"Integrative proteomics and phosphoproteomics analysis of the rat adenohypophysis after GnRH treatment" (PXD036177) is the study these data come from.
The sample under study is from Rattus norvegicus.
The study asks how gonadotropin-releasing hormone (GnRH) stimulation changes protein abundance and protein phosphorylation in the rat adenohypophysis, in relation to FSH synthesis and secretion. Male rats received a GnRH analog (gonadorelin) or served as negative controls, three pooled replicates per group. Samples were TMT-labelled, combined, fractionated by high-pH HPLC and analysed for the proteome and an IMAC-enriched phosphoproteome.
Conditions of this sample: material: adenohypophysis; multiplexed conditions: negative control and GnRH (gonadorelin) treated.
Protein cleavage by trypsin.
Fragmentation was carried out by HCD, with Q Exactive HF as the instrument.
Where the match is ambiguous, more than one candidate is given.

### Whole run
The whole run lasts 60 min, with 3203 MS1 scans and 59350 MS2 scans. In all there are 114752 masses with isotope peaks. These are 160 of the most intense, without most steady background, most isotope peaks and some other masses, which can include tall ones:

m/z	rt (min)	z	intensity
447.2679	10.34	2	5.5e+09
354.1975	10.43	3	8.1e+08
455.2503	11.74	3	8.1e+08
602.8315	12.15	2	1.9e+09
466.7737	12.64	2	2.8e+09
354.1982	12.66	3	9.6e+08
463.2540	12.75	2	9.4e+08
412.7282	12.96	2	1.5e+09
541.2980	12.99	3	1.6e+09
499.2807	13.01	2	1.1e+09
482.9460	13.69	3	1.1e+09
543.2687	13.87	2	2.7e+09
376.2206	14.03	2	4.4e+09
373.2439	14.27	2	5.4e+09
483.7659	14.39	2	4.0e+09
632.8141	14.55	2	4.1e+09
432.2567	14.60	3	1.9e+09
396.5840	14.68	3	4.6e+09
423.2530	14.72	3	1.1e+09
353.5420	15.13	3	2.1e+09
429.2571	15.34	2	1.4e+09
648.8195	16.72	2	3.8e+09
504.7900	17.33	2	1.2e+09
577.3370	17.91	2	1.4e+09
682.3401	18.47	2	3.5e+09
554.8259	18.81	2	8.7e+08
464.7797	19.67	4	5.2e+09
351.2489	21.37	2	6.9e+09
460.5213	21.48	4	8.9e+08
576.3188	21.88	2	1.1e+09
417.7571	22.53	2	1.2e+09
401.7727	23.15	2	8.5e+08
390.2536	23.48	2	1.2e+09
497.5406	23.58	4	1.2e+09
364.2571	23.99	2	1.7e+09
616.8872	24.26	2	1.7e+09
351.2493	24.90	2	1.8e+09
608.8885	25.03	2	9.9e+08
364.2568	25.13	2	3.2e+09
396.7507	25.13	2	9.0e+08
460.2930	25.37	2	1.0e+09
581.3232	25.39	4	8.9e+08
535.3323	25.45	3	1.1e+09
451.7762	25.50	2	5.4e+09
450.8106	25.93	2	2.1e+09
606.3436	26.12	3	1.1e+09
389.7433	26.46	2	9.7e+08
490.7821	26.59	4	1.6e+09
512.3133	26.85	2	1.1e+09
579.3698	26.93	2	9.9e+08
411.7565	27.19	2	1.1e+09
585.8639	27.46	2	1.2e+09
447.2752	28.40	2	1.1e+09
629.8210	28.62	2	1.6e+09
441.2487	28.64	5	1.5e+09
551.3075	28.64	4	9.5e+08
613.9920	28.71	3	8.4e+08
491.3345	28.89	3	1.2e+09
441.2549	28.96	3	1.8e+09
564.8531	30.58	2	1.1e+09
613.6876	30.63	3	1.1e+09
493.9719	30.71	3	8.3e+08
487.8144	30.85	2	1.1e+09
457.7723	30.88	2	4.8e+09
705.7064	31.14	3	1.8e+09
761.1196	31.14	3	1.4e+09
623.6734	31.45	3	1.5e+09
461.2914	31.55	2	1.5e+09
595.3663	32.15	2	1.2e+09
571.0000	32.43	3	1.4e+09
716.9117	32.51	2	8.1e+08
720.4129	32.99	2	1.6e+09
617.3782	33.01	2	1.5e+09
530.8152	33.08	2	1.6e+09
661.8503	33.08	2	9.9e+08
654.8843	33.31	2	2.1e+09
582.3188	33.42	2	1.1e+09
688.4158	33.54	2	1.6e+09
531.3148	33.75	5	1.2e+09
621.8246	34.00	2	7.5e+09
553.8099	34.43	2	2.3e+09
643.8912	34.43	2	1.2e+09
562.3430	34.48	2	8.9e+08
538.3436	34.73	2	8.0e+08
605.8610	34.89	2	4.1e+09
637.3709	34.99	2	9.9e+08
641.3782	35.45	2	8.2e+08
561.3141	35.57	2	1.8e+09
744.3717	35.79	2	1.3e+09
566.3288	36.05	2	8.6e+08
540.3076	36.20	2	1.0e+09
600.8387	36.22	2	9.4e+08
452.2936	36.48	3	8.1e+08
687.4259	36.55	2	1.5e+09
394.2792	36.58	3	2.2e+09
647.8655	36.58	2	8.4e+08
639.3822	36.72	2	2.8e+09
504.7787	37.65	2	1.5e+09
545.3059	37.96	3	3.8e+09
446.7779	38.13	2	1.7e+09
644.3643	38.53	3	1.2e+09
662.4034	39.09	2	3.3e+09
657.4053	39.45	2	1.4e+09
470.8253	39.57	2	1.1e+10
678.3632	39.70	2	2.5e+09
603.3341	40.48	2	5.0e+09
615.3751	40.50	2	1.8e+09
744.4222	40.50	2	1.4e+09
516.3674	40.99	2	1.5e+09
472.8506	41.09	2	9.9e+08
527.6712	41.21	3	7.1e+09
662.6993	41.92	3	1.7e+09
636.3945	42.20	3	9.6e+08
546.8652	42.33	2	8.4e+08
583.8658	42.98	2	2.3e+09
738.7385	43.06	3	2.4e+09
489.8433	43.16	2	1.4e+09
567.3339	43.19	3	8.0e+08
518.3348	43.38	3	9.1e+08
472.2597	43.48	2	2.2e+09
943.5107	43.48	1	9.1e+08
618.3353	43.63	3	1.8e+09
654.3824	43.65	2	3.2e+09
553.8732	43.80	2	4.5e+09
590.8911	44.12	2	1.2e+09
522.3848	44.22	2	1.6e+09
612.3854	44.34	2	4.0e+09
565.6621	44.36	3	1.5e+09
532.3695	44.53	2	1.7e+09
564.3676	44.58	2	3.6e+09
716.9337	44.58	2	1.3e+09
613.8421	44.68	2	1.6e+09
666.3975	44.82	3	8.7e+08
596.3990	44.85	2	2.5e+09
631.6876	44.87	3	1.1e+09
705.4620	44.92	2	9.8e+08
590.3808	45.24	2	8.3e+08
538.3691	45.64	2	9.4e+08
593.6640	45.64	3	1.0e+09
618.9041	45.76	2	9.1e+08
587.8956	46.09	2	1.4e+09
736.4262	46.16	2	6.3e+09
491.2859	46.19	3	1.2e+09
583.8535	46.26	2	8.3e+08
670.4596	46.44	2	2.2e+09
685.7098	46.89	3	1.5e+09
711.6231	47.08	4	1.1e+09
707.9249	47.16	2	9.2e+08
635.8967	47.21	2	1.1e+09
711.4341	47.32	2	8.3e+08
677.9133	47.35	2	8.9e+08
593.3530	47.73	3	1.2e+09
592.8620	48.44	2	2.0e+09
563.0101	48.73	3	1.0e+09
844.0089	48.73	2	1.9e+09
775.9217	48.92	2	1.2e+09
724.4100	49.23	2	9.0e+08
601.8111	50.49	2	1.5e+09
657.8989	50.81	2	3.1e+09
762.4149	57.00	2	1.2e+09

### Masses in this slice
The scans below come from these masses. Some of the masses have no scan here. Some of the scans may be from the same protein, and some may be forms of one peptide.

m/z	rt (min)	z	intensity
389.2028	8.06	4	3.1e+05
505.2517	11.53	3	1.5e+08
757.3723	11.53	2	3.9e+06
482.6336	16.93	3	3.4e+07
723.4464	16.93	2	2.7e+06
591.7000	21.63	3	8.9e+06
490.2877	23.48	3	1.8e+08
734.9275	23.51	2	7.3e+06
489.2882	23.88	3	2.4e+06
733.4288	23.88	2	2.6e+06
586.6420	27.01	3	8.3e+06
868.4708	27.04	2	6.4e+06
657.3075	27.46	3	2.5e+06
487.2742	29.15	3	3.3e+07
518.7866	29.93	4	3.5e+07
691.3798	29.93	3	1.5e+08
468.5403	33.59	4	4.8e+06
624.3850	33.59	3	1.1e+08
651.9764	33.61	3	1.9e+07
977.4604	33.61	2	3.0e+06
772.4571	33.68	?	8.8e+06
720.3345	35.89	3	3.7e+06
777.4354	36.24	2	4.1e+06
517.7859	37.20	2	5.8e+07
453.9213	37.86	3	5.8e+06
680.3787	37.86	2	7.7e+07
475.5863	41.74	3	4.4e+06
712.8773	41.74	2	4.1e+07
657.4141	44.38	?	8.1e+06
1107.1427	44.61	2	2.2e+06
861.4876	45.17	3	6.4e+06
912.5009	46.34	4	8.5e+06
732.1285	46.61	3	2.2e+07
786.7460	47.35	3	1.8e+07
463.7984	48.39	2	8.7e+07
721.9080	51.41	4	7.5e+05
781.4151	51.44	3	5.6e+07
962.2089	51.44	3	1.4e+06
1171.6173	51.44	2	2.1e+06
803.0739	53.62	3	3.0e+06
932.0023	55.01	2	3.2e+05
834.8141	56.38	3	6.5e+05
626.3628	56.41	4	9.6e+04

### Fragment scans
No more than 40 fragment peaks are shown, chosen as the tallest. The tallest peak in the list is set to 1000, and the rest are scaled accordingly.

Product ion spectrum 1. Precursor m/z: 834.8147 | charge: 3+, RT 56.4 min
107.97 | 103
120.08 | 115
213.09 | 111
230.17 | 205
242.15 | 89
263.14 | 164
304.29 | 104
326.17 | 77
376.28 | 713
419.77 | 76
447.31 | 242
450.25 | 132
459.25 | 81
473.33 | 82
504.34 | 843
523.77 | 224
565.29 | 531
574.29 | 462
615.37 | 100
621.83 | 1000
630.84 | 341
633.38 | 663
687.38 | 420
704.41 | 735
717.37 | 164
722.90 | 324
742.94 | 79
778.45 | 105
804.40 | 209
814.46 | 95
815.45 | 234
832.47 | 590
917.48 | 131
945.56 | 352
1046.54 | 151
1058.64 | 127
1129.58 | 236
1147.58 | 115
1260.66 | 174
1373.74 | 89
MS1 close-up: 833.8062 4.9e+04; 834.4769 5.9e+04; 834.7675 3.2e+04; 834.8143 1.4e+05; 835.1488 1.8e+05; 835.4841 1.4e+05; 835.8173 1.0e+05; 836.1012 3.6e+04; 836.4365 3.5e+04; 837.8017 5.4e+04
Ion assignments: y1 376.28, y2 447.31, y3 504.34, y4 633.38, y5 704.41, y6 832.47, y7 945.56, y8 1058.64, b5 717.37, b6 804.40, b7 917.48, b8 1046.54, b9 1147.58, b10 1260.66, b11 1373.74, y4-H2O 615.37, y5-NH3 687.38, y6-H2O 814.46, y6-NH3 815.45, b9-H2O 1129.58, LQ internal 242.15, whole tag 230.17
Top hit: (tmt)-QSNSASLETLLALLQAEGAK(tmt) (99%)

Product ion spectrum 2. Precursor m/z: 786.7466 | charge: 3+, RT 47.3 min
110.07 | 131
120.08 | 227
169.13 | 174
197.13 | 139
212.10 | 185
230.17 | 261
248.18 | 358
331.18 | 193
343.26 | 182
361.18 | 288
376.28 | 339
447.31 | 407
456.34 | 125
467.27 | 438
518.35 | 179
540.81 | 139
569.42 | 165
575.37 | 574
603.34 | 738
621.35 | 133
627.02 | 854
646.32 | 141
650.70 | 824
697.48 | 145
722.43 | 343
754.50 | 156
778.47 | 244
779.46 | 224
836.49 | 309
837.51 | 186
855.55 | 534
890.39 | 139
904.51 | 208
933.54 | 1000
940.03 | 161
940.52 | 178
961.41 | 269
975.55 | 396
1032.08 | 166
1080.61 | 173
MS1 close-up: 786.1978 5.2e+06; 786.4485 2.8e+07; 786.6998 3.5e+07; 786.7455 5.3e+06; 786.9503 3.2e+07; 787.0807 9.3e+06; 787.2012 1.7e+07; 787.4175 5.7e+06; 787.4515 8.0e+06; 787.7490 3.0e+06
Ion assignments: y3 361.18, y6 646.32, y8 890.39, b1 343.26, b2 456.34, b3 569.42, b4 697.48, b5 754.50, b6 855.55, whole tag 230.17
Top hit: (tmt)-ILLQGTPVAQM(ox)AEDAVDGER (99%)

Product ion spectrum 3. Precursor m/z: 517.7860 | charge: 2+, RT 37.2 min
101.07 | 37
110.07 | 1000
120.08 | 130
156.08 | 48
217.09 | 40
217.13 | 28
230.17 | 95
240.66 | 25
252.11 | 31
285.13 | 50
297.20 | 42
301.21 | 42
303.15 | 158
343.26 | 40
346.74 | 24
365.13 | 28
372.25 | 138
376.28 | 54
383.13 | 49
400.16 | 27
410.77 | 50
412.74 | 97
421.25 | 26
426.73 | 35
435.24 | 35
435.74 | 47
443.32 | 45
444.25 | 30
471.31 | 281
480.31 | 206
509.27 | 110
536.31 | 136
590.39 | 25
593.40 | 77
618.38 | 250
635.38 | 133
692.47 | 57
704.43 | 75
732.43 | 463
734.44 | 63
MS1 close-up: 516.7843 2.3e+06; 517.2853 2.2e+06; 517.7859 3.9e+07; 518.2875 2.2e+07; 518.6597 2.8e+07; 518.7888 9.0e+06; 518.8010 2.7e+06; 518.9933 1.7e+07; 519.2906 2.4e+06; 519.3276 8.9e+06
Ion assignments: y2 303.15, b1 301.21, b2 372.25, b3 471.31, b4 618.38, b5 732.43, b6++ 435.24, y2-H2O 285.13, y3-NH3 400.16, b6-NH3++ 426.73, a3 443.32, a4 590.39, a5 704.43, prec-NH3++ 509.27, NH internal 252.11, imm. H 110.07, imm. F 120.08, whole tag 230.17
Top hit: (tmt)-AAVFNHF (98%)

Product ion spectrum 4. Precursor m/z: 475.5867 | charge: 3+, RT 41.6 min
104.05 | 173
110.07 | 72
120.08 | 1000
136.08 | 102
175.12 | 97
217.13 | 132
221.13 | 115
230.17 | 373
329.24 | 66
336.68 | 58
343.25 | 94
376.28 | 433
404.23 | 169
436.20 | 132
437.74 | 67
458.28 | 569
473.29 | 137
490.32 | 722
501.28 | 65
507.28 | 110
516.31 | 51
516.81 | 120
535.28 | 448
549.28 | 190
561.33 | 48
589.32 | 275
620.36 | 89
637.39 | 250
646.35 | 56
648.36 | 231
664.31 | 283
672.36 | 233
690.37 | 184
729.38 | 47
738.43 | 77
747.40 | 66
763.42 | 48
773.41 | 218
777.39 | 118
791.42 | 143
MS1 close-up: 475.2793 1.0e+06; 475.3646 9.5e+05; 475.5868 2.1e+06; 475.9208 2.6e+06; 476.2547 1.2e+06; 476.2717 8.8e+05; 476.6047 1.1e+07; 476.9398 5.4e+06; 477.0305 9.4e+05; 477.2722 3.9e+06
Ion assignments: y1 175.12, y3 436.20, y4 549.28, y5 664.31, y6 777.39, b2 404.23, b3 535.28, b4 648.36, a3 507.28, a4 620.36, imm. M 104.05, whole tag 230.17
Top hit: (tmt)-SSMILDIC(cam)TR (99%)

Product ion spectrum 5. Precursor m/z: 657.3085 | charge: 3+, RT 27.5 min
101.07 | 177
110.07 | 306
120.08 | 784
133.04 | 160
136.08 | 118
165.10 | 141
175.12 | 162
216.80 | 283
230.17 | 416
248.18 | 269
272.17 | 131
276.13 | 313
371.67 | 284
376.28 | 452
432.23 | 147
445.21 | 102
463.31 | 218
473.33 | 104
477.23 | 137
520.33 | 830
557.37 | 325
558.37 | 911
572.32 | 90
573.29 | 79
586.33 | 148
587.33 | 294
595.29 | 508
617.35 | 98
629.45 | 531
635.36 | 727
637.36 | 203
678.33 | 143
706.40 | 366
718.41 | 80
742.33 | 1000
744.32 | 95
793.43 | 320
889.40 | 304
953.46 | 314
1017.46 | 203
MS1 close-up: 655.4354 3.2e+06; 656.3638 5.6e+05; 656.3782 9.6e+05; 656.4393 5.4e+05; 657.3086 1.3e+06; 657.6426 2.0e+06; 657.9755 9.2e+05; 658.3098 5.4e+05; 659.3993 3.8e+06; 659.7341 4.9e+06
Ion assignments: y1 376.28, y2 463.31, y3 520.33, y4 635.36, y5 706.40, y6 793.43, y7 953.46, y7++ 477.23, b2 432.23, b3 595.29, b4 742.33, b5 889.40, b6 1017.46, y4-H2O 617.35, b4-CH4SO 678.33, FQ internal 276.13, imm. Q 101.07, imm. F 120.08, imm. C(cam) 133.04, imm. Y 136.08, whole tag 230.17
Top hit: (tmt)-SDYM(ox)FQC(cam)SADGSK(tmt) (99%)

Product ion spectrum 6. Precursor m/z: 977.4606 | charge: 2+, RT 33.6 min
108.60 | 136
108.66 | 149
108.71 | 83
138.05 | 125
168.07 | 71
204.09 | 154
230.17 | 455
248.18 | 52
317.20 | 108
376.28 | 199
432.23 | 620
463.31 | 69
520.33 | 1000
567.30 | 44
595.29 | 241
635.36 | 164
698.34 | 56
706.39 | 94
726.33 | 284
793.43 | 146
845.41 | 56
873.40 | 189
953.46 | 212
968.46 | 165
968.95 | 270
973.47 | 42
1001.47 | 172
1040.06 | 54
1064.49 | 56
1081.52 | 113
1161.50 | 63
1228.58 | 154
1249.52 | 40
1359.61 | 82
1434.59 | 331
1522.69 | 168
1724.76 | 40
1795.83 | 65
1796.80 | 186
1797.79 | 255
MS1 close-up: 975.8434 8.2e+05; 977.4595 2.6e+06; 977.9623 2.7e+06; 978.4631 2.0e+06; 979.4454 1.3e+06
Relative to scan 5, the neutral mass is about 16.00 Da lighter. The peaks in common include that scan's b3, y1, y2, y3, y4, y5, y6 and y7. Moved by the same mass: that scan's b4 to 726.33, b5 to 873.40, b6 to 1001.47.
Ion assignments: y1 376.28, y2 463.31, y3 520.33, y4 635.36, y5 706.39, y6 793.43, y7 953.46, y8 1081.52, y9 1228.58, y10 1359.61, y11 1522.69, b1 317.20, b2 432.23, b3 595.29, b4 726.33, b5 873.40, b6 1001.47, b7 1161.50, b10 1434.59, y8-NH3 1064.49, a3 567.30, a4 698.34, a5 845.41, a6 973.47, prec-H2O++ 968.46, prec-NH3++ 968.95, whole tag 230.17
Top hit: (tmt)-SDYMFQC(cam)SADGSK(tmt) (99%)

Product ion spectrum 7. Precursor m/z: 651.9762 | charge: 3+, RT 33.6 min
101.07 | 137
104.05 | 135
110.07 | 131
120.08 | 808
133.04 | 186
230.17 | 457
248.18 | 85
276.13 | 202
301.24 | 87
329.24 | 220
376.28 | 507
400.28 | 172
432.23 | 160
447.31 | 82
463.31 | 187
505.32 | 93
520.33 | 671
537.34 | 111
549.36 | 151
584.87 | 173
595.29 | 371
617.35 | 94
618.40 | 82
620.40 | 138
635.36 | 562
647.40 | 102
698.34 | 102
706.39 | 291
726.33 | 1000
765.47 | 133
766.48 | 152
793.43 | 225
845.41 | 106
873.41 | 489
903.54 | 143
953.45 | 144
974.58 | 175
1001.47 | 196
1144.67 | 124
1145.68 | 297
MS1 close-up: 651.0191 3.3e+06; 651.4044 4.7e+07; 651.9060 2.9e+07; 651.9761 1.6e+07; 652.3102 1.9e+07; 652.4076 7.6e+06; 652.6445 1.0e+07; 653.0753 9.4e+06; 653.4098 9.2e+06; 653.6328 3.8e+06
The same neutral mass as scan 6, at another charge and at about the same time. Shared peaks include that scan's b6, y1, y2, y3, y4, y5, y6 and y7.
Ion assignments: y1 376.28, y2 463.31, y3 520.33, y4 635.36, y5 706.39, y6 793.43, y7 953.45, b2 432.23, b3 595.29, b4 726.33, b5 873.41, b6 1001.47, y4-H2O 617.35, a4 698.34, a5 845.41, FQ internal 276.13, imm. Q 101.07, imm. M 104.05, imm. F 120.08, imm. C(cam) 133.04, whole tag 230.17
Top hit: (tmt)-SDYMFQC(cam)SADGSK(tmt) (99%)

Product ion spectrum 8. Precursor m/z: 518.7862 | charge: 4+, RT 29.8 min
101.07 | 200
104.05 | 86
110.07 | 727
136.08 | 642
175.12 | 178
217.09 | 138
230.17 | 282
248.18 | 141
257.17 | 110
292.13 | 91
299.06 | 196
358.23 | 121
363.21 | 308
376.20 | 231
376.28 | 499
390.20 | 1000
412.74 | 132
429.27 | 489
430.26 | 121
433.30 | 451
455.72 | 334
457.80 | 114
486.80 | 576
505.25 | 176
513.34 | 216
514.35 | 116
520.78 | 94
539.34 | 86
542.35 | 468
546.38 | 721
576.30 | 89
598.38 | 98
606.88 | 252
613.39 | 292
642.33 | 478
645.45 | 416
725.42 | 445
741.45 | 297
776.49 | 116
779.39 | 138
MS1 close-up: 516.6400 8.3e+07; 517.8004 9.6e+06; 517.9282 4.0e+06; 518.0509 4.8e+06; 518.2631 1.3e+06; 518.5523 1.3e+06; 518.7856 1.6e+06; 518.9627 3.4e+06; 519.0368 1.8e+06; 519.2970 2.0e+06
Ion assignments: y1 376.28, y2 513.34, y2++ 257.17, y4 725.42, y4++ 363.21, y5++ 412.74, y7++ 520.78, b1 358.23, b2 429.27, b3 542.35, b4 613.39, b5 741.45, y8-NH3++ 576.30, QY internal 292.13, imm. Q 101.07, imm. H 110.07, imm. Y 136.08, whole tag 230.17
Top hit: (tmt)-QALAQYQTDVPDHK(tmt) (99%)

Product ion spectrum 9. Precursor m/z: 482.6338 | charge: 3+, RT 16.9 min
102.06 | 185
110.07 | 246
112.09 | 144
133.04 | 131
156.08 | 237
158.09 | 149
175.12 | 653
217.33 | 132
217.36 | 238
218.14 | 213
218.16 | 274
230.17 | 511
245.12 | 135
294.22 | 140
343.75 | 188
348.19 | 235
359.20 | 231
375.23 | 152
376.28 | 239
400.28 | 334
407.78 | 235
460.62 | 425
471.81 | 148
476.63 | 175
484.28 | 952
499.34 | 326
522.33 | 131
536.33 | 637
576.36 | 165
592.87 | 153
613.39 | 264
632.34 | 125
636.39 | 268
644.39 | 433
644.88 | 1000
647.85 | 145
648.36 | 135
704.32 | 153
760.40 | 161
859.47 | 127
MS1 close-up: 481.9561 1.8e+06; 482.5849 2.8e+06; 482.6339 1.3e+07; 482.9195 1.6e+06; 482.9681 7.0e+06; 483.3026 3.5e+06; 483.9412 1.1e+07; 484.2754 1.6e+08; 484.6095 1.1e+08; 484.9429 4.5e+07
Ion assignments: y1 175.12, y3 375.23, y5 632.34, y6 760.40, y7 859.47, b1++ 294.22, b2++ 343.75, b3++ 407.78, b4++ 471.81, b5++ 536.33, b6++ 592.87, b7++ 636.39, y1-NH3 158.09, y2-NH3 245.12, prec-H2O+++ 476.63, imm. E 102.06, imm. R-NH3 112.09, whole tag 230.17
Top hit: (tmt)-K(tmt)VQQELSR (99%)
Likely co-fragmented peptide: (tmt)-VAVNEGC(cam)QPSR (3+), giving y3 359.20, b2 400.28, b3 499.34, b4 613.39, y6 704.32

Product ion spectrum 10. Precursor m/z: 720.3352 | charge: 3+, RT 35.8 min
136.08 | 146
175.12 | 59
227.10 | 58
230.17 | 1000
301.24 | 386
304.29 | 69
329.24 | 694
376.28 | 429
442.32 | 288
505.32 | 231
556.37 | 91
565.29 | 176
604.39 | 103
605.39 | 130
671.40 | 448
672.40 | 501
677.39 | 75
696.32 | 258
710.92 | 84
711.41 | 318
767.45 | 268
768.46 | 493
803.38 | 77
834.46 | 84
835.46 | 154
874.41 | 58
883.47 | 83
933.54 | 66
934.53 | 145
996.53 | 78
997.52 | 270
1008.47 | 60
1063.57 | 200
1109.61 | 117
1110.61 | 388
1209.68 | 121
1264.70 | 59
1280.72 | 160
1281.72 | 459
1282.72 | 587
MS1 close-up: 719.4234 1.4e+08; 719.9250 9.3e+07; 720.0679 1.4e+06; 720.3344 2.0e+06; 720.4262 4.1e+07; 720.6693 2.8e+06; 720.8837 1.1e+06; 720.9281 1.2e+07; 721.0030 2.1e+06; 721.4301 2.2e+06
Ion assignments: y1 175.12, y6 803.38, y7 874.41, b3 565.29, b4 696.32, b7 1008.47, imm. Y 136.08, whole tag 230.17
Top hit: (tmt)-DGYMPSQYNAQNWEAR (90%)
Likely co-fragmented peptide: (tmt)-VINDYVEK(tmt) (2+), giving y1 376.28, b2 442.32, y2 505.32, b3 556.37, y3 604.39, b4 671.40, y4 767.45, b5 834.46, y6 996.53, y7 1109.61

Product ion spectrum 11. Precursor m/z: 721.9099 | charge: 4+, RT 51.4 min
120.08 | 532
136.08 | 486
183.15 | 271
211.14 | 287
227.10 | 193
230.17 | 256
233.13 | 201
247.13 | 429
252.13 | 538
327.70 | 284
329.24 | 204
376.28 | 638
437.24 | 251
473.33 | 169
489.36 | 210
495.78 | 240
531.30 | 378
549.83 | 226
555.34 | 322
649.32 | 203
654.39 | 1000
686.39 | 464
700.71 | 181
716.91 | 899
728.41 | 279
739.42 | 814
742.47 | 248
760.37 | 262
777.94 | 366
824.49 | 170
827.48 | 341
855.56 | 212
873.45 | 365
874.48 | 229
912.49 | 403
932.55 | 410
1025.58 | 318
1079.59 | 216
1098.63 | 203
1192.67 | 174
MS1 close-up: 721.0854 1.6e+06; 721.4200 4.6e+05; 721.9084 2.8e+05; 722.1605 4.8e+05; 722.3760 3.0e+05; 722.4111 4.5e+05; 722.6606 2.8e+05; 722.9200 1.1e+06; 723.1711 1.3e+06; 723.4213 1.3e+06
Ion assignments: y6 654.39, y6++ 327.70, y8 824.49, y14++ 716.91, b1 329.24, b3 555.34, b5 739.42, b9 1079.59, b10 1192.67, PPLE internal 437.24, imm. Y 136.08, whole tag 230.17
Top hit: (tmt)-VPEPSPATALPYPPLEATGLPSVVPR (90%)

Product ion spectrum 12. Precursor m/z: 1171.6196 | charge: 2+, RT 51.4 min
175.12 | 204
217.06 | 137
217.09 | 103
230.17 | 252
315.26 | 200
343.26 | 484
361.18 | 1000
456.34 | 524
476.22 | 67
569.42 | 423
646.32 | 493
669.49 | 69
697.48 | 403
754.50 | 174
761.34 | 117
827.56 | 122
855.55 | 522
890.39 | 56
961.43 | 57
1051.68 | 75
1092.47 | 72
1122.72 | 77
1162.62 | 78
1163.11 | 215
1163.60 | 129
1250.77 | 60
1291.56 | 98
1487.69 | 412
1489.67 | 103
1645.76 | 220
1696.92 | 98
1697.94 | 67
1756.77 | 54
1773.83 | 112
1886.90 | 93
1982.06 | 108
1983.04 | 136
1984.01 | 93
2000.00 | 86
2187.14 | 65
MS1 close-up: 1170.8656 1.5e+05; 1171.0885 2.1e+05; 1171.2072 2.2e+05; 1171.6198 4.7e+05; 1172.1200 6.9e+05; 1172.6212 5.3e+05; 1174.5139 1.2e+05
Compared with scan 2, the neutral mass is about 15.99 Da lighter. Shared peaks include scan 2's b2, b3, b4, b5, b6, y3, y6 and y8.
Ion assignments: y1 175.12, y3 361.18, y4 476.22, y6 646.32, y7 761.34, y8 890.39, y9 961.43, y10 1092.47, y12 1291.56, y14 1487.69, y16 1645.76, y17 1773.83, y18 1886.90, y19 2000.00, b1 343.26, b2 456.34, b3 569.42, b4 697.48, b5 754.50, b6 855.55, b8 1051.68, b9 1122.72, b10 1250.77, b14 1696.92, b17 1982.06, y17-NH3 1756.77, a1 315.26, a6 827.56, prec-H2O++ 1162.62, prec-NH3++ 1163.11, whole tag 230.17
Top hit: (tmt)-ILLQGTPVAQMAEDAVDGER (99%)

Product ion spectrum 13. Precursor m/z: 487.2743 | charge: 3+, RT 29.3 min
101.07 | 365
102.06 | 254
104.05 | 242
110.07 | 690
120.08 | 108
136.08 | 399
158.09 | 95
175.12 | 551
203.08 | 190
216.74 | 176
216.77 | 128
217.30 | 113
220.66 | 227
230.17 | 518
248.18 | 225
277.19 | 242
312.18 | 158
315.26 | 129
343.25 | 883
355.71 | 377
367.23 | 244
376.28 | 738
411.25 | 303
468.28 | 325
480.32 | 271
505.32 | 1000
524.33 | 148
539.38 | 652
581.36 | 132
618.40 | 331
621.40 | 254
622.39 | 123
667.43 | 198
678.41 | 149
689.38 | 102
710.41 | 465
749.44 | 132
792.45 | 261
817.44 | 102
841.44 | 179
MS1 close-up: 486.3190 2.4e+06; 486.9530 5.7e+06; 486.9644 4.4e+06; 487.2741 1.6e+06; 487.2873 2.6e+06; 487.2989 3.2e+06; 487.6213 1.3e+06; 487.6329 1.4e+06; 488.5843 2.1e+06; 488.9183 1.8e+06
Ion assignments: y1 175.12, y5 689.38, y6 817.44, b1 343.25, b2 480.32, y1-NH3 158.09, a1 315.26, imm. Q 101.07, imm. H 110.07, imm. Y 136.08, whole tag 230.17
Top hit: (tmt)-LHYQQC(cam)LLR (99%)
Likely co-fragmented peptide: (tmt)-HTIEMIEK(tmt) (3+), giving y1 376.28, b2 468.28, y2 505.32, b3 581.36, y3 618.40, b4 710.41, y4 749.44, b5 841.44

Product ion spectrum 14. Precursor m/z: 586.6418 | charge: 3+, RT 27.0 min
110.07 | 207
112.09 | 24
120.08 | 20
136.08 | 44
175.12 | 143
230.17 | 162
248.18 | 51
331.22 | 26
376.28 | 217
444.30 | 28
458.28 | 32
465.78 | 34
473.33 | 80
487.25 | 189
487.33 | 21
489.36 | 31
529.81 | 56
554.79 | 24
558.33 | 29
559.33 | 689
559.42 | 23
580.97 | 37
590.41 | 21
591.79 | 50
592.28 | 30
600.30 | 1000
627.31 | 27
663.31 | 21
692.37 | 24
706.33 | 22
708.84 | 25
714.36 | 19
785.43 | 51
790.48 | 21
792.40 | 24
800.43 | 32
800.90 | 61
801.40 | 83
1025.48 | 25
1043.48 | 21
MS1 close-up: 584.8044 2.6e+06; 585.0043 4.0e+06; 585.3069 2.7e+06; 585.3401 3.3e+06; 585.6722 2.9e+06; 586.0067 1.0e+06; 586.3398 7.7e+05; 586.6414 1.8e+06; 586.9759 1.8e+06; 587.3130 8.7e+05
Ion assignments: -
Top hit: no peptide assigned

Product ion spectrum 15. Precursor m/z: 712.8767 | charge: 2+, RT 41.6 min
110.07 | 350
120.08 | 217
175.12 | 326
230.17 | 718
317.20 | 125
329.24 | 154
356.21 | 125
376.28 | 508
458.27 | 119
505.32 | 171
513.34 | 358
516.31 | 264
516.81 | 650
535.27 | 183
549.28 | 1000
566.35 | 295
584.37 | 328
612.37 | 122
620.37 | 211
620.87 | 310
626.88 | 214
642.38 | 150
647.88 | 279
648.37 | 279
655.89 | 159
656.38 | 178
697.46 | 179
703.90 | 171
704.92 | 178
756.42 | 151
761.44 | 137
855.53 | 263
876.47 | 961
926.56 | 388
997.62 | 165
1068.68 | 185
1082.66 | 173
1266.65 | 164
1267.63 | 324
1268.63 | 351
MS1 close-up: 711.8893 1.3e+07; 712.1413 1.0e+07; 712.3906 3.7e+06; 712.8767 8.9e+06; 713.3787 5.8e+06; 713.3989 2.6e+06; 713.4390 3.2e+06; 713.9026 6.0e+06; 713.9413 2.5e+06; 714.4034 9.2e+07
The same neutral mass as scan 4, at another charge and at about the same time. The peaks in common include that scan's b3, b4, y1 and y4.
Ion assignments: y1 175.12, y4 549.28, b1 317.20, b3 535.27, b4 648.37, b5 761.44, b6 876.47, a4 620.37, whole tag 230.17
Top hit: (tmt)-SSMILDIC(cam)TR (99%)

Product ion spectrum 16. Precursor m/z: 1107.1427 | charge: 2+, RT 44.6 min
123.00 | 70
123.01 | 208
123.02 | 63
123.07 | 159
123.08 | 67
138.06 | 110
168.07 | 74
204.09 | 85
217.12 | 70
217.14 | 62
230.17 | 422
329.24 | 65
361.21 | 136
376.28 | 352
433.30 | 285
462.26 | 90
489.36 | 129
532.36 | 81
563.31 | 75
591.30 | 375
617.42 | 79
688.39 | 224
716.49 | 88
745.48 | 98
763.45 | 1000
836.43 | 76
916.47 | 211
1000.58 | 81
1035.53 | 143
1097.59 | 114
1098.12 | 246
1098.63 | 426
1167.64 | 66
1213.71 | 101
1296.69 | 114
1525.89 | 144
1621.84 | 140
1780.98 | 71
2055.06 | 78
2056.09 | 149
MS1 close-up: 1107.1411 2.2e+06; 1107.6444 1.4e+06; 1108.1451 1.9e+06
Ion assignments: y1 376.28, y2 433.30, y3 532.36, y5 716.49, y10 1213.71, y13 1525.89, y13++ 763.45, b1 329.24, b4 688.39, b7 1000.58, b15 1780.98, b9-NH3 1167.64, prec-NH3++ 1098.63, whole tag 230.17
Top hit: (tmt)-VLMDGVRPSSPEALVGK(tmt) (90%)

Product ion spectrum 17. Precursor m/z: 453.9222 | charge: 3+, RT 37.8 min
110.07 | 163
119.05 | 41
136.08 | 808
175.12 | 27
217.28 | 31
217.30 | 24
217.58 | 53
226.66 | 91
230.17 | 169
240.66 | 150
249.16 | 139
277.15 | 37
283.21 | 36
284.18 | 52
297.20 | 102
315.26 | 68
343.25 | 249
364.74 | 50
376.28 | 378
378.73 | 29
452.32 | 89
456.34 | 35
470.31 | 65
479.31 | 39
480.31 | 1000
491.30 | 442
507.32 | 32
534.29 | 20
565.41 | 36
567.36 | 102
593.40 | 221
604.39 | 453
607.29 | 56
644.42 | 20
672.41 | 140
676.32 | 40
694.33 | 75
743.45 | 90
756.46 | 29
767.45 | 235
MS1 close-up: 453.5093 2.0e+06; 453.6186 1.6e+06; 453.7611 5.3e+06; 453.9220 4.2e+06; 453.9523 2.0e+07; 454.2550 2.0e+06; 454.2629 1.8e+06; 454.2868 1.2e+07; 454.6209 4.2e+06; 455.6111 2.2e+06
Ion assignments: y1 175.12, y4 470.31, y5 567.36, y5++ 284.18, b3 607.29, b4 694.33, b4-H2O 676.32, whole tag 230.17
Top hit: (tmt)-DFDSVPPVVR (90%)

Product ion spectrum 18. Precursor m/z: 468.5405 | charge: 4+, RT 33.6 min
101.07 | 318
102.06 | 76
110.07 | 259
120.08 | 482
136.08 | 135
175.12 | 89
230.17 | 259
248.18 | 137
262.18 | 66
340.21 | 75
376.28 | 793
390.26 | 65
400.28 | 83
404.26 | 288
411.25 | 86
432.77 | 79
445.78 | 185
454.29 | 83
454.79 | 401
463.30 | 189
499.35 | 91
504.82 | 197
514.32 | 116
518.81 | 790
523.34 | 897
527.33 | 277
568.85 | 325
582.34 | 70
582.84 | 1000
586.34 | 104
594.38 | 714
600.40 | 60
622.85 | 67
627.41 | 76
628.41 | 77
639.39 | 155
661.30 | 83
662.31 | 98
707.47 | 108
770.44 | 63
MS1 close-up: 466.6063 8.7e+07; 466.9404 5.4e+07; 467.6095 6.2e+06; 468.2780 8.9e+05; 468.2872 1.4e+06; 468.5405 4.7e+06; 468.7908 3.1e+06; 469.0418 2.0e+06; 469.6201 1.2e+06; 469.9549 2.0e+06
Ion assignments: y1 376.28, y2 523.34, y2++ 262.18, y3 594.38, y4 707.47, b3++ 404.26, b4++ 454.79, b5++ 518.81, b6++ 582.84, b7++ 639.39, b4-H2O++ 445.78, imm. Q 101.07, imm. F 120.08, imm. Y 136.08, whole tag 230.17
Top hit: (tmt)-K(tmt)GYTQQLAFK(tmt) (99%)

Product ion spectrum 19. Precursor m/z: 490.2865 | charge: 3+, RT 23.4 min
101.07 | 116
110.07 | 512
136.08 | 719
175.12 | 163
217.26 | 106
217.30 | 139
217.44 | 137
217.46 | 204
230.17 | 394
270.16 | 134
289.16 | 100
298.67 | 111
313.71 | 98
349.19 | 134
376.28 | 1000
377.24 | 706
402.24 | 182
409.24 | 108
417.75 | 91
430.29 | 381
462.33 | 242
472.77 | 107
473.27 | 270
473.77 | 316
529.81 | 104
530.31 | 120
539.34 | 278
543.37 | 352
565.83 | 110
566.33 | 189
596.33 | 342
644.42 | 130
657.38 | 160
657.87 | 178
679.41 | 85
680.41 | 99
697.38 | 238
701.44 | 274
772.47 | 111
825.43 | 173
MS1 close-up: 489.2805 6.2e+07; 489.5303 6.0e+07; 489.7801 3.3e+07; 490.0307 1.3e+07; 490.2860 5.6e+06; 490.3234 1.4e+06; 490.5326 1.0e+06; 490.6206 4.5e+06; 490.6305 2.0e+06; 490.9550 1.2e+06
Ion assignments: y1 175.12, y2 289.16, y3 402.24, y4++ 270.16, y5 596.33, y5++ 298.67, y6 697.38, y6++ 349.19, y8 825.43, b2 430.29, b3 543.37, b4 644.42, b5 701.44, b6 772.47, imm. H 110.07, whole tag 230.17
Top hit: (tmt)-TVLTGATGHLNR (99%)

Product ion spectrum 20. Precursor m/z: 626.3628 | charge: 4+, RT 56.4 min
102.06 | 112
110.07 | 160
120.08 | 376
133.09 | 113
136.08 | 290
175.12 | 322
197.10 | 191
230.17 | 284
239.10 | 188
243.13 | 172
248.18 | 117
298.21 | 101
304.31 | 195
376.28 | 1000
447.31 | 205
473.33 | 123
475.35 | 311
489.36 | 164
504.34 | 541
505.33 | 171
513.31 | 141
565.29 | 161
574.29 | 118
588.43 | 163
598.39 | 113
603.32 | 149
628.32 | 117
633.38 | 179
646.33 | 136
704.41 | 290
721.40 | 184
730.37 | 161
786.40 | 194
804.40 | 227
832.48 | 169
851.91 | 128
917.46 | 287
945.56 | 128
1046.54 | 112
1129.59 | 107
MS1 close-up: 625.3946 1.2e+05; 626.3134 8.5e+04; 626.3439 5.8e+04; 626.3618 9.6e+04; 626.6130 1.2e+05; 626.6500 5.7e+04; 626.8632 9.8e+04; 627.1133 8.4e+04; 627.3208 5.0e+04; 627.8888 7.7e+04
The same neutral mass as scan 1, at another charge and at about the same time. Recurring here: that scan's b8, y1, y2, y3, y4, y5, y6 and y7.
Ion assignments: y1 376.28, y2 447.31, y3 504.34, y4 633.38, y5 704.41, y6 832.48, y7 945.56, b4 646.33, b6 804.40, b8 1046.54, b4-H2O 628.32, b6-H2O 786.40, b9-H2O 1129.59, LE internal 243.13, LLA internal 298.21, imm. E 102.06, whole tag 230.17
Top hit: (tmt)-QSNSASLETLLALLQAEGAK(tmt) (99%)

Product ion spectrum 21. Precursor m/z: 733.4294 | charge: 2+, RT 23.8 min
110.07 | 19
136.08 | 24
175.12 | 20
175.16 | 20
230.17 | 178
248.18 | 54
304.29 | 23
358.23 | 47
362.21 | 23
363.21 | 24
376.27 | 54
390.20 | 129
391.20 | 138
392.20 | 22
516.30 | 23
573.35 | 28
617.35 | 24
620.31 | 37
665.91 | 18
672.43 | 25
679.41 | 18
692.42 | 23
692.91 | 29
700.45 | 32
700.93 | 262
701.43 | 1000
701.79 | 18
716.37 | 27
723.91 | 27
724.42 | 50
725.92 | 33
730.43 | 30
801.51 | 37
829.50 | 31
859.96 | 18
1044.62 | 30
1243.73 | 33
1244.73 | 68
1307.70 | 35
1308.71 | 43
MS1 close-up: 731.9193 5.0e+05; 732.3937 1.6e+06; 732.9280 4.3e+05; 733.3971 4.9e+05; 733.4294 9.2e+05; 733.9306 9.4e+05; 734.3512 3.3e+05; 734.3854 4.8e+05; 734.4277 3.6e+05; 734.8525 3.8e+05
Ion assignments: y1 376.27, b1 358.23, b3 516.30, b4 617.35, b5 730.43, b6 829.50, y3-CH4SO 573.35, y4-CH4SO 672.43, y8-CH4SO 1044.62, a6 801.51, prec-CH4SO++ 701.43, prec-H2O++ 724.42, whole tag 230.17
Top hit: (tmt)-QGTTLVM(ox)NK(tmt) (90%)

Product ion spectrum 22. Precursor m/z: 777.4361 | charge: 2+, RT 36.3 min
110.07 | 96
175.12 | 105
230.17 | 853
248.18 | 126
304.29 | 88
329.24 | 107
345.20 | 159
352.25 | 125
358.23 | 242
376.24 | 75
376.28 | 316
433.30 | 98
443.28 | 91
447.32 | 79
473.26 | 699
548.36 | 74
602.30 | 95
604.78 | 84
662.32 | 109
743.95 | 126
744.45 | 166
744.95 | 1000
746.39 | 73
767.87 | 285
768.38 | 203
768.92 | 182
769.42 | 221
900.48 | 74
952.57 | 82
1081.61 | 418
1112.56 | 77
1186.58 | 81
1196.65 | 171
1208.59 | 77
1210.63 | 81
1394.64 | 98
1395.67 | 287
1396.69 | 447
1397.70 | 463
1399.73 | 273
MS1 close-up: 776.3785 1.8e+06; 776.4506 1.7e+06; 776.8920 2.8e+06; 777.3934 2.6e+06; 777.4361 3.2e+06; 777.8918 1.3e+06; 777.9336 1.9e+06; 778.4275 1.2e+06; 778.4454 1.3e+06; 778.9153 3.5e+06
Ion assignments: y1 376.28, y3 548.36, y7 952.57, y8 1081.61, y9 1196.65, b1 358.23, b2 473.26, b3 602.30, prec-NH3++ 768.92, whole tag 230.17, prec-NH3++ isotope 769.42
Top hit: (tmt)-QN(deam)EGFSLTAK(tmt) (99%)

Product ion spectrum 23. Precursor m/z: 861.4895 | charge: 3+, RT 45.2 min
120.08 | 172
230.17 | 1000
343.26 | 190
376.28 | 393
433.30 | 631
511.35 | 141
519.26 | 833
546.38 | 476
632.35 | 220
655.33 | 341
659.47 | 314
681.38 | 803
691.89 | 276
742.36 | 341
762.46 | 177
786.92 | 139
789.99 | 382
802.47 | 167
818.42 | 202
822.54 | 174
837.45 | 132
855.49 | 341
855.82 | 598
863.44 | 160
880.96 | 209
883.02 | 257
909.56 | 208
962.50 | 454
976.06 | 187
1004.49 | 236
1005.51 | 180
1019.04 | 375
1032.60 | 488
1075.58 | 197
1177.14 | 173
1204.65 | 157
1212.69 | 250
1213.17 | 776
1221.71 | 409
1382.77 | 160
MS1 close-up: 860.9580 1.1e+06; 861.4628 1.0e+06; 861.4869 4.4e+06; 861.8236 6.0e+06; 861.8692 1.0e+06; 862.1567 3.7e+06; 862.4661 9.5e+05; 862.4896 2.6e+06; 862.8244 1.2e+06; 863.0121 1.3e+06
Ion assignments: y1 376.28, y2 433.30, y3 546.38, y4 659.47, y6 909.56, y9 1221.71, y10++ 789.99, y12++ 883.02, y13++ 976.06, y14++ 1032.60, b3 519.26, b4 632.35, b5 818.42, b7 1004.49, b8++ 681.38, b10++ 786.92, b11++ 837.45, b12++ 880.96, b13++ 962.50, b14++ 1019.04, b15++ 1075.58, prec-H2O+++ 855.49, prec-NH3+++ 855.82, whole tag 230.17
Top hit: (tmt)-SSDLWGEK(tmt)PNTSYIIGK(tmt) (99%)

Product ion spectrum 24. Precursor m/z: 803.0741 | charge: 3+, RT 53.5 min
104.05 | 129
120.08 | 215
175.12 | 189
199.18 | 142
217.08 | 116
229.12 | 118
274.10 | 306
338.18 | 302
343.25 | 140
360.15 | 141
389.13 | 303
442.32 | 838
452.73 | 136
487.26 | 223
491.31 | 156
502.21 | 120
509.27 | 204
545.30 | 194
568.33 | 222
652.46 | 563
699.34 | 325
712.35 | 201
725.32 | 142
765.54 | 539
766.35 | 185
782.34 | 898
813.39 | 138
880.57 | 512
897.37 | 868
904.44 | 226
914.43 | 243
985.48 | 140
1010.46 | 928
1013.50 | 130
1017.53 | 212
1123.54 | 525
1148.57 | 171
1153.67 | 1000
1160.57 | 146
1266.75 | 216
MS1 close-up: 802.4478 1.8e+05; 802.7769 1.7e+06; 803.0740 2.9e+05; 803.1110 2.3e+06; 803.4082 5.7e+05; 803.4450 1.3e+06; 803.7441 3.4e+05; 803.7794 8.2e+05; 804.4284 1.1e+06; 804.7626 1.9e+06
Ion assignments: y1 175.12, y5 487.26, y7 699.34, y8 813.39, y9 914.43, y10 1013.50, y11 1160.57, b3 545.30, b6 904.44, b7 1017.53, b8 1148.57, PFD internal 360.15, imm. M 104.05, imm. F 120.08
Top hit: (tmt)-PAM(ox)PFDLMVFVTNPDGSPAR (85%) / (tmt)-P(ox)AMPFDLMVFVTNPDGSPAR (15%)
Positional isomers that this scan does not fully resolve.

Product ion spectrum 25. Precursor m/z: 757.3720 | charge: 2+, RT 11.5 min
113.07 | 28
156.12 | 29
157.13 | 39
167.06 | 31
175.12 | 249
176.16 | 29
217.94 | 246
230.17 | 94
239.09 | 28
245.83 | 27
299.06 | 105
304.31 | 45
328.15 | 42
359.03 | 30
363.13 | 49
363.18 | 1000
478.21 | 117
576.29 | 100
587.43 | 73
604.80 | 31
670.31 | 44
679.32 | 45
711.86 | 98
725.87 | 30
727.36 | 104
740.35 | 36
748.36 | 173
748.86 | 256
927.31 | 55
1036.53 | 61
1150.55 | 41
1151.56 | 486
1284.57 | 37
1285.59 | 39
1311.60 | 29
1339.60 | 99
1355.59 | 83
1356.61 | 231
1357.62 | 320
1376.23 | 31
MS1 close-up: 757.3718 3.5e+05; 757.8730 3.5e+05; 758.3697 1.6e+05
Ion assignments: y1 175.12, y3 363.18, y4 478.21, y7 927.31, b1 587.43, b4 1036.53, b5 1151.56, b5++ 576.29, b6++ 604.80, b7++ 670.31, prec-H2O++ 748.36, prec-NH3++ 748.86, whole tag 230.17
Top hit: (tmt)-K(tmt)C(cam)C(cam)EDGMR (90%)

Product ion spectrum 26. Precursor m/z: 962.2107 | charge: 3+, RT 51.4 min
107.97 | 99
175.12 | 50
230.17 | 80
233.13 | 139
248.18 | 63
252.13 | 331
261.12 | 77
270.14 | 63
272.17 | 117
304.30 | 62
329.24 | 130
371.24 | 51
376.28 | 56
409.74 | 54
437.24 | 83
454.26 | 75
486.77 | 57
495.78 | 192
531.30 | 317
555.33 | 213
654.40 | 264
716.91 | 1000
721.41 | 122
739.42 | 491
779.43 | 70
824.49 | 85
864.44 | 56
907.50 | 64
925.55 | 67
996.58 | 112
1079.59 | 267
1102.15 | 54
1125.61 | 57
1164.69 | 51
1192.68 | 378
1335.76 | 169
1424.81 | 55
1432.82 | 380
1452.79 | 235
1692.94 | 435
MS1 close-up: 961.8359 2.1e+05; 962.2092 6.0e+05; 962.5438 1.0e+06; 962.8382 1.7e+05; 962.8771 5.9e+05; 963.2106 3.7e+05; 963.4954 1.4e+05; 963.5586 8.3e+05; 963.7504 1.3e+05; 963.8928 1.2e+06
Same neutral mass as scan 11, in a different charge state and at about the same time. Recurring here: scan 11's b1, b3, b5, b9, b10, y6, y8 and y14++.
Ion assignments: y1 175.12, y2 272.17, y3 371.24, y6 654.40, y8 824.49, y9 925.55, y10 996.58, y13 1335.76, y14 1432.82, y14++ 716.91, y16 1692.94, b1 329.24, b3 555.33, b5 739.42, b7 907.50, b9 1079.59, b10 1192.68, b12 1452.79, b5-H2O 721.41, a10 1164.69, PY-CO internal 233.13, PAT-H2O internal 252.13, PY internal 261.12, PAT internal 270.14, PPLE internal 437.24, whole tag 230.17
Top hit: (tmt)-VPEPSPATALPYPPLEATGLPSVVPR (99%)

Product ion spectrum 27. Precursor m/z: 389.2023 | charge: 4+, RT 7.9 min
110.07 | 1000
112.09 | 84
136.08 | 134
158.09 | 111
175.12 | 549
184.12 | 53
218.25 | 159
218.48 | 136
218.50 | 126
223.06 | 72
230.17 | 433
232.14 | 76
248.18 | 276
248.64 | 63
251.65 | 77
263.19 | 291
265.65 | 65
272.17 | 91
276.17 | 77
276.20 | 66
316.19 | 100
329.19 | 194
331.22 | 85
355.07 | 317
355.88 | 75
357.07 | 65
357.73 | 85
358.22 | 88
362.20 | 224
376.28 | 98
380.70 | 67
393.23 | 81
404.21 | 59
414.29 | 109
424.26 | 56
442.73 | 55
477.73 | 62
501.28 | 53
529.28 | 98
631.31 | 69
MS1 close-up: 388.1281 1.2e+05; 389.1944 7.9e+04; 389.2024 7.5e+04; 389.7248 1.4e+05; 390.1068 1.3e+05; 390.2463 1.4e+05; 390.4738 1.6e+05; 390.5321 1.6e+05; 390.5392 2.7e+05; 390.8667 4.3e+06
Ion assignments: y1 175.12, y2 232.14, y3 329.19, y5 501.28, b1++ 184.12, b2 424.26, b5++ 404.21, b6++ 477.73, y1-NH3 158.09, imm. H 110.07, imm. R-NH3 112.09, whole tag 230.17
Top hit: (tmt)-HGVHM(ox)M(ox)VATPGR (99%)

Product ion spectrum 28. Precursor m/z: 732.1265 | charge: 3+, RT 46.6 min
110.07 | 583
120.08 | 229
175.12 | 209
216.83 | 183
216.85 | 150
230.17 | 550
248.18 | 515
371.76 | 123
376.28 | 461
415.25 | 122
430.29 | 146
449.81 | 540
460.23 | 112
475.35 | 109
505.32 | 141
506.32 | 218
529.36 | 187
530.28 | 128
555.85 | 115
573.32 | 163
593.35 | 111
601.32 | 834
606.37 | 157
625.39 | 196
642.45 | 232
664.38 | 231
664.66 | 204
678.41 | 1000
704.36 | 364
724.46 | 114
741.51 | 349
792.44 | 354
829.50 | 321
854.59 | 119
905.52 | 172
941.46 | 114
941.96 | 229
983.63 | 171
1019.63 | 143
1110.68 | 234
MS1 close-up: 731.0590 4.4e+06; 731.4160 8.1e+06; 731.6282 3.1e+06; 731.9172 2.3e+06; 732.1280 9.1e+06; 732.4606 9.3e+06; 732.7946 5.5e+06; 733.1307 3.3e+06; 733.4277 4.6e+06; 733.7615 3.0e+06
Ion assignments: y1 175.12, y4++ 371.76, y6++ 449.81, y8 1110.68, y8++ 555.85, y9++ 606.37, b2 430.29, b3 529.36, b4 642.45, b5 741.51, b6 854.59, b7 983.63, whole tag 230.17
Top hit: (tmt)-TVVIVIETPDGVPIK(tmt)R (99%)

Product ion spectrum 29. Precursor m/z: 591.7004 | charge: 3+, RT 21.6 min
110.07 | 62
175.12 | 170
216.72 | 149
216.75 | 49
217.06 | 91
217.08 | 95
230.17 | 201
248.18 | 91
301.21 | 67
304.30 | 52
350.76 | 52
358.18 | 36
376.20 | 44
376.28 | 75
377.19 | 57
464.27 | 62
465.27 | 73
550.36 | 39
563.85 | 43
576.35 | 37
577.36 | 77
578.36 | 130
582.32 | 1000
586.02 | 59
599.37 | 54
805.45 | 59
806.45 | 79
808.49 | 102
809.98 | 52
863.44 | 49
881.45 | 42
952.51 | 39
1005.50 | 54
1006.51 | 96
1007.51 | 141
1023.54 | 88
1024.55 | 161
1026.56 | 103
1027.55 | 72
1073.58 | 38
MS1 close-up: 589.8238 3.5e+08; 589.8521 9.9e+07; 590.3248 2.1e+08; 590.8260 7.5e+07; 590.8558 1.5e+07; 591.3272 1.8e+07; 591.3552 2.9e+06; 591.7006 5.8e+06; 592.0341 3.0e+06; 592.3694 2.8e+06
Ion assignments: y1 376.28, y3 576.35, y8 1073.58, b2++ 350.76, b6++ 563.85, b7++ 599.37, whole tag 230.17
Top hit: (tmt)-LK(tmt)PSQNAAEK(tmt) (90%)

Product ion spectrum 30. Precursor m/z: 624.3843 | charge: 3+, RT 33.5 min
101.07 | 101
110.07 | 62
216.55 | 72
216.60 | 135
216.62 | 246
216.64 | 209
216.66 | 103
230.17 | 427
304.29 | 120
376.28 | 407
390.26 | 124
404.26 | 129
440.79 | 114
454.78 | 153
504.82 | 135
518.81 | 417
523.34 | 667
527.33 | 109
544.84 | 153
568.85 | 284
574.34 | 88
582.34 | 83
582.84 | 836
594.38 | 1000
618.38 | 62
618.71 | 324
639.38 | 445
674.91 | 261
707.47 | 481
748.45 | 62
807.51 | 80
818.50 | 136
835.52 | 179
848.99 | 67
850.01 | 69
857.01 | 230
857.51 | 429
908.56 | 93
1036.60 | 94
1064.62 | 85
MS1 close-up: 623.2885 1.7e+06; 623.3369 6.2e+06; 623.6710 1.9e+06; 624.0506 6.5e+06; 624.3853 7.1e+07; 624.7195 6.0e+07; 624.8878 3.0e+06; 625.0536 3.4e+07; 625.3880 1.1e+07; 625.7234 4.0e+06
Same neutral mass as scan 18, at another charge and at about the same time. Shared peaks include that scan's b4++, b5++, b6++, b7++, y1, y2, y3 and y4.
Ion assignments: y1 376.28, y2 523.34, y3 594.38, y4 707.47, y5 835.52, y7 1064.62, b3 807.51, b3++ 404.26, b4 908.56, b4++ 454.78, b5 1036.60, b5++ 518.81, b6++ 582.84, b7++ 639.38, b8++ 674.91, b9++ 748.45, y5-NH3 818.50, b6-NH3++ 574.34, prec-H2O+++ 618.38, prec-NH3+++ 618.71, imm. Q 101.07, whole tag 230.17
Top hit: (tmt)-K(tmt)GYTQQLAFK(tmt) (99%)

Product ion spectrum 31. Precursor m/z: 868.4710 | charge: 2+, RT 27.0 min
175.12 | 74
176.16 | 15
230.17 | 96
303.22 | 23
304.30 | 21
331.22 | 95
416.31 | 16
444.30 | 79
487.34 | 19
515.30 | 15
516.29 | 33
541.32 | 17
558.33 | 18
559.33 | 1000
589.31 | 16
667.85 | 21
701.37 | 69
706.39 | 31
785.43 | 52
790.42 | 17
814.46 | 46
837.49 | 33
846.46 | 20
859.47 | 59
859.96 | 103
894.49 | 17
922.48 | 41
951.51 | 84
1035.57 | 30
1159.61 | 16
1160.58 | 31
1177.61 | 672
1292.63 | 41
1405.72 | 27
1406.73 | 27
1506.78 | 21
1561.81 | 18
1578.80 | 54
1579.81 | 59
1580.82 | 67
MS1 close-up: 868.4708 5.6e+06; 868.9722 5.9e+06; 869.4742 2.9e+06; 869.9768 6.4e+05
Ion assignments: y1 175.12, y5 516.29, y7 701.37, y8 814.46, y9 951.51, y11 1177.61, y11++ 589.31, y12 1292.63, y13 1405.72, b1 331.22, b2 444.30, b3 559.33, b5 785.43, b6 922.48, b7 1035.57, b11++ 667.85, b13 1561.81, y11-H2O 1159.61, y11-NH3 1160.58, b3-H2O 541.32, a1 303.22, a2 416.31, a6 894.49, prec-H2O++ 859.47, prec-NH3++ 859.96, whole tag 230.17, y13 isotope 1406.73
Top hit: (tmt)-TLDPEHLGQGGVQR (99%)

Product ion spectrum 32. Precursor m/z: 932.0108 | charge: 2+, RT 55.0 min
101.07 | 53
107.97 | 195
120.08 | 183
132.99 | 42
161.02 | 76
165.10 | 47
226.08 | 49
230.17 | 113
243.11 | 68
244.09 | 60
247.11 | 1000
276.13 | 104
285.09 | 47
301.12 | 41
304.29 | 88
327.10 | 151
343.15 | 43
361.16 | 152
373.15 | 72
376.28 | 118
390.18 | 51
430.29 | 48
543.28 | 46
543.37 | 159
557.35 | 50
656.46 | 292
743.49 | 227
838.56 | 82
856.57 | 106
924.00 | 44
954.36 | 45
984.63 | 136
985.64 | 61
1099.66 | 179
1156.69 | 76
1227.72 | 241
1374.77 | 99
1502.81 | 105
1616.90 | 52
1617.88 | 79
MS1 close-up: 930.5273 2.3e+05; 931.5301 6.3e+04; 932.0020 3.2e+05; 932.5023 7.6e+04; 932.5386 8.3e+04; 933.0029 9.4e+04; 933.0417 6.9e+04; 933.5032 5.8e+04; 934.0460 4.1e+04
Ion assignments: y2 247.11, y3 361.16, b2 430.29, b3 543.37, b4 656.46, b5 743.49, b6 856.57, b7 984.63, b8 1099.66, b9 1156.69, b10 1227.72, b11 1374.77, b12 1502.81, b13 1616.90, y3-H2O 343.15, b6-H2O 838.56, QN internal 243.11, QD internal 244.09, FQ internal 276.13, QDG internal 301.12, FQN internal 390.18, imm. Q 101.07, imm. F 120.08, whole tag 230.17
Top hit: (tmt)-SLLLSLQDGAFQNPM (90%)

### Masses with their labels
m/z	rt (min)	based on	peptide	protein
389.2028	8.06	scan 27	(tmt)-HGVHM(ox)M(ox)VATPGR	Ddx41
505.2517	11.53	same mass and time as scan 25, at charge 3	(tmt)-K(tmt)C(cam)C(cam)EDGMR	C3
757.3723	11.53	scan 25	(tmt)-K(tmt)C(cam)C(cam)EDGMR	C3
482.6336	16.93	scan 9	(tmt)-K(tmt)VQQELSR	Gss
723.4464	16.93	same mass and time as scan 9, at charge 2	(tmt)-K(tmt)VQQELSR	Gss
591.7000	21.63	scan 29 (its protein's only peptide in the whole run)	(tmt)-LK(tmt)PSQNAAEK(tmt)	Khdc4 (rests on one peptide)
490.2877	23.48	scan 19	(tmt)-TVLTGATGHLNR	C3
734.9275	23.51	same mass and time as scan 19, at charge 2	(tmt)-TVLTGATGHLNR	C3
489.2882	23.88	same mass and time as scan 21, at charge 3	(tmt)-QGTTLVM(ox)NK(tmt)	Gss
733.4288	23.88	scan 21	(tmt)-QGTTLVM(ox)NK(tmt)	Gss
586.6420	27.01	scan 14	unknown	-
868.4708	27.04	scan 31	(tmt)-TLDPEHLGQGGVQR	a variant or close relative of C3
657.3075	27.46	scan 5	(tmt)-SDYM(ox)FQC(cam)SADGSK(tmt)	Gss
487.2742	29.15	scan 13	(tmt)-LHYQQC(cam)LLR	Tcn2
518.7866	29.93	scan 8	(tmt)-QALAQYQTDVPDHK(tmt)	a variant or close relative of C3
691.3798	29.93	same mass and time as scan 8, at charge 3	(tmt)-QALAQYQTDVPDHK(tmt)	a variant or close relative of C3
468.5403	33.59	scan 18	(tmt)-K(tmt)GYTQQLAFK(tmt)	C3
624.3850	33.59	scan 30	(tmt)-K(tmt)GYTQQLAFK(tmt)	C3
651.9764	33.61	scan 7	(tmt)-SDYMFQC(cam)SADGSK(tmt)	Gss
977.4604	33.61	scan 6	(tmt)-SDYMFQC(cam)SADGSK(tmt)	Gss
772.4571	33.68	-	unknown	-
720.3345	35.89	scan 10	(tmt)-DGYMPSQYNAQNWEAR	Gss
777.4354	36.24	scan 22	(tmt)-QN(deam)EGFSLTAK(tmt)	C3
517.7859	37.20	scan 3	(tmt)-AAVFNHF	C3
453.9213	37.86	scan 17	(tmt)-DFDSVPPVVR	C3
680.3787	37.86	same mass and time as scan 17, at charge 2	(tmt)-DFDSVPPVVR	C3
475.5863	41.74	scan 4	(tmt)-SSMILDIC(cam)TR	C3
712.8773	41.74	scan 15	(tmt)-SSMILDIC(cam)TR	C3
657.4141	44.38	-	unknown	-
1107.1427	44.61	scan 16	(tmt)-VLMDGVRPSSPEALVGK(tmt)	C3
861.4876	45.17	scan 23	(tmt)-SSDLWGEK(tmt)PNTSYIIGK(tmt)	C3
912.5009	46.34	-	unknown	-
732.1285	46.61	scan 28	(tmt)-TVVIVIETPDGVPIK(tmt)R	C3
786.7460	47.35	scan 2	(tmt)-ILLQGTPVAQM(ox)AEDAVDGER	C3
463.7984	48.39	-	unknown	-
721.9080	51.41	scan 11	(tmt)-VPEPSPATALPYPPLEATGLPSVVPR	Vps37b
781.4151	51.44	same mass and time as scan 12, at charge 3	(tmt)-ILLQGTPVAQMAEDAVDGER	C3
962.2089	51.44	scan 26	(tmt)-VPEPSPATALPYPPLEATGLPSVVPR	Vps37b
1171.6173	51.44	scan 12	(tmt)-ILLQGTPVAQMAEDAVDGER	C3
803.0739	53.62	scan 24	(tmt)-PAM(ox)PFDLMVFVTNPDGSPAR (site uncertain)	C3
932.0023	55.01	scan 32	(tmt)-SLLLSLQDGAFQNPM	Tcn2
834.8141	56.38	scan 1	(tmt)-QSNSASLETLLALLQAEGAK(tmt)	Vps37b
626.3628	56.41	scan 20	(tmt)-QSNSASLETLLALLQAEGAK(tmt)	Vps37b

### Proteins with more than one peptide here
- Scans 1, 11, 20 and 26: 2 peptides of VPS37B subunit of ESCRT-I (Vps37b, A0A8I6ACY9). These scans cover residues 102-121 and 185-210 of its 290 residues.
- Scans 2, 3, 4, 8, 12, 15, 16, 17, 18, 19, 22, 23, 24, 25, 28, 30 and 31: 14 peptides of Complement C3 (C3, P01026) or of its close relatives.
- Scans 5, 6, 7, 9, 10 and 21: 4 peptides of Glutathione synthetase (Gss, P46413). These scans cover residues 126-138, 268-283, 306-313 and 435-443 of its 474 residues.
- Scans 13 and 32: 2 peptides of Transcobalamin-2 (Tcn2, Q9R0D6). These scans cover residues 78-86 and 274-288 of its 427 residues.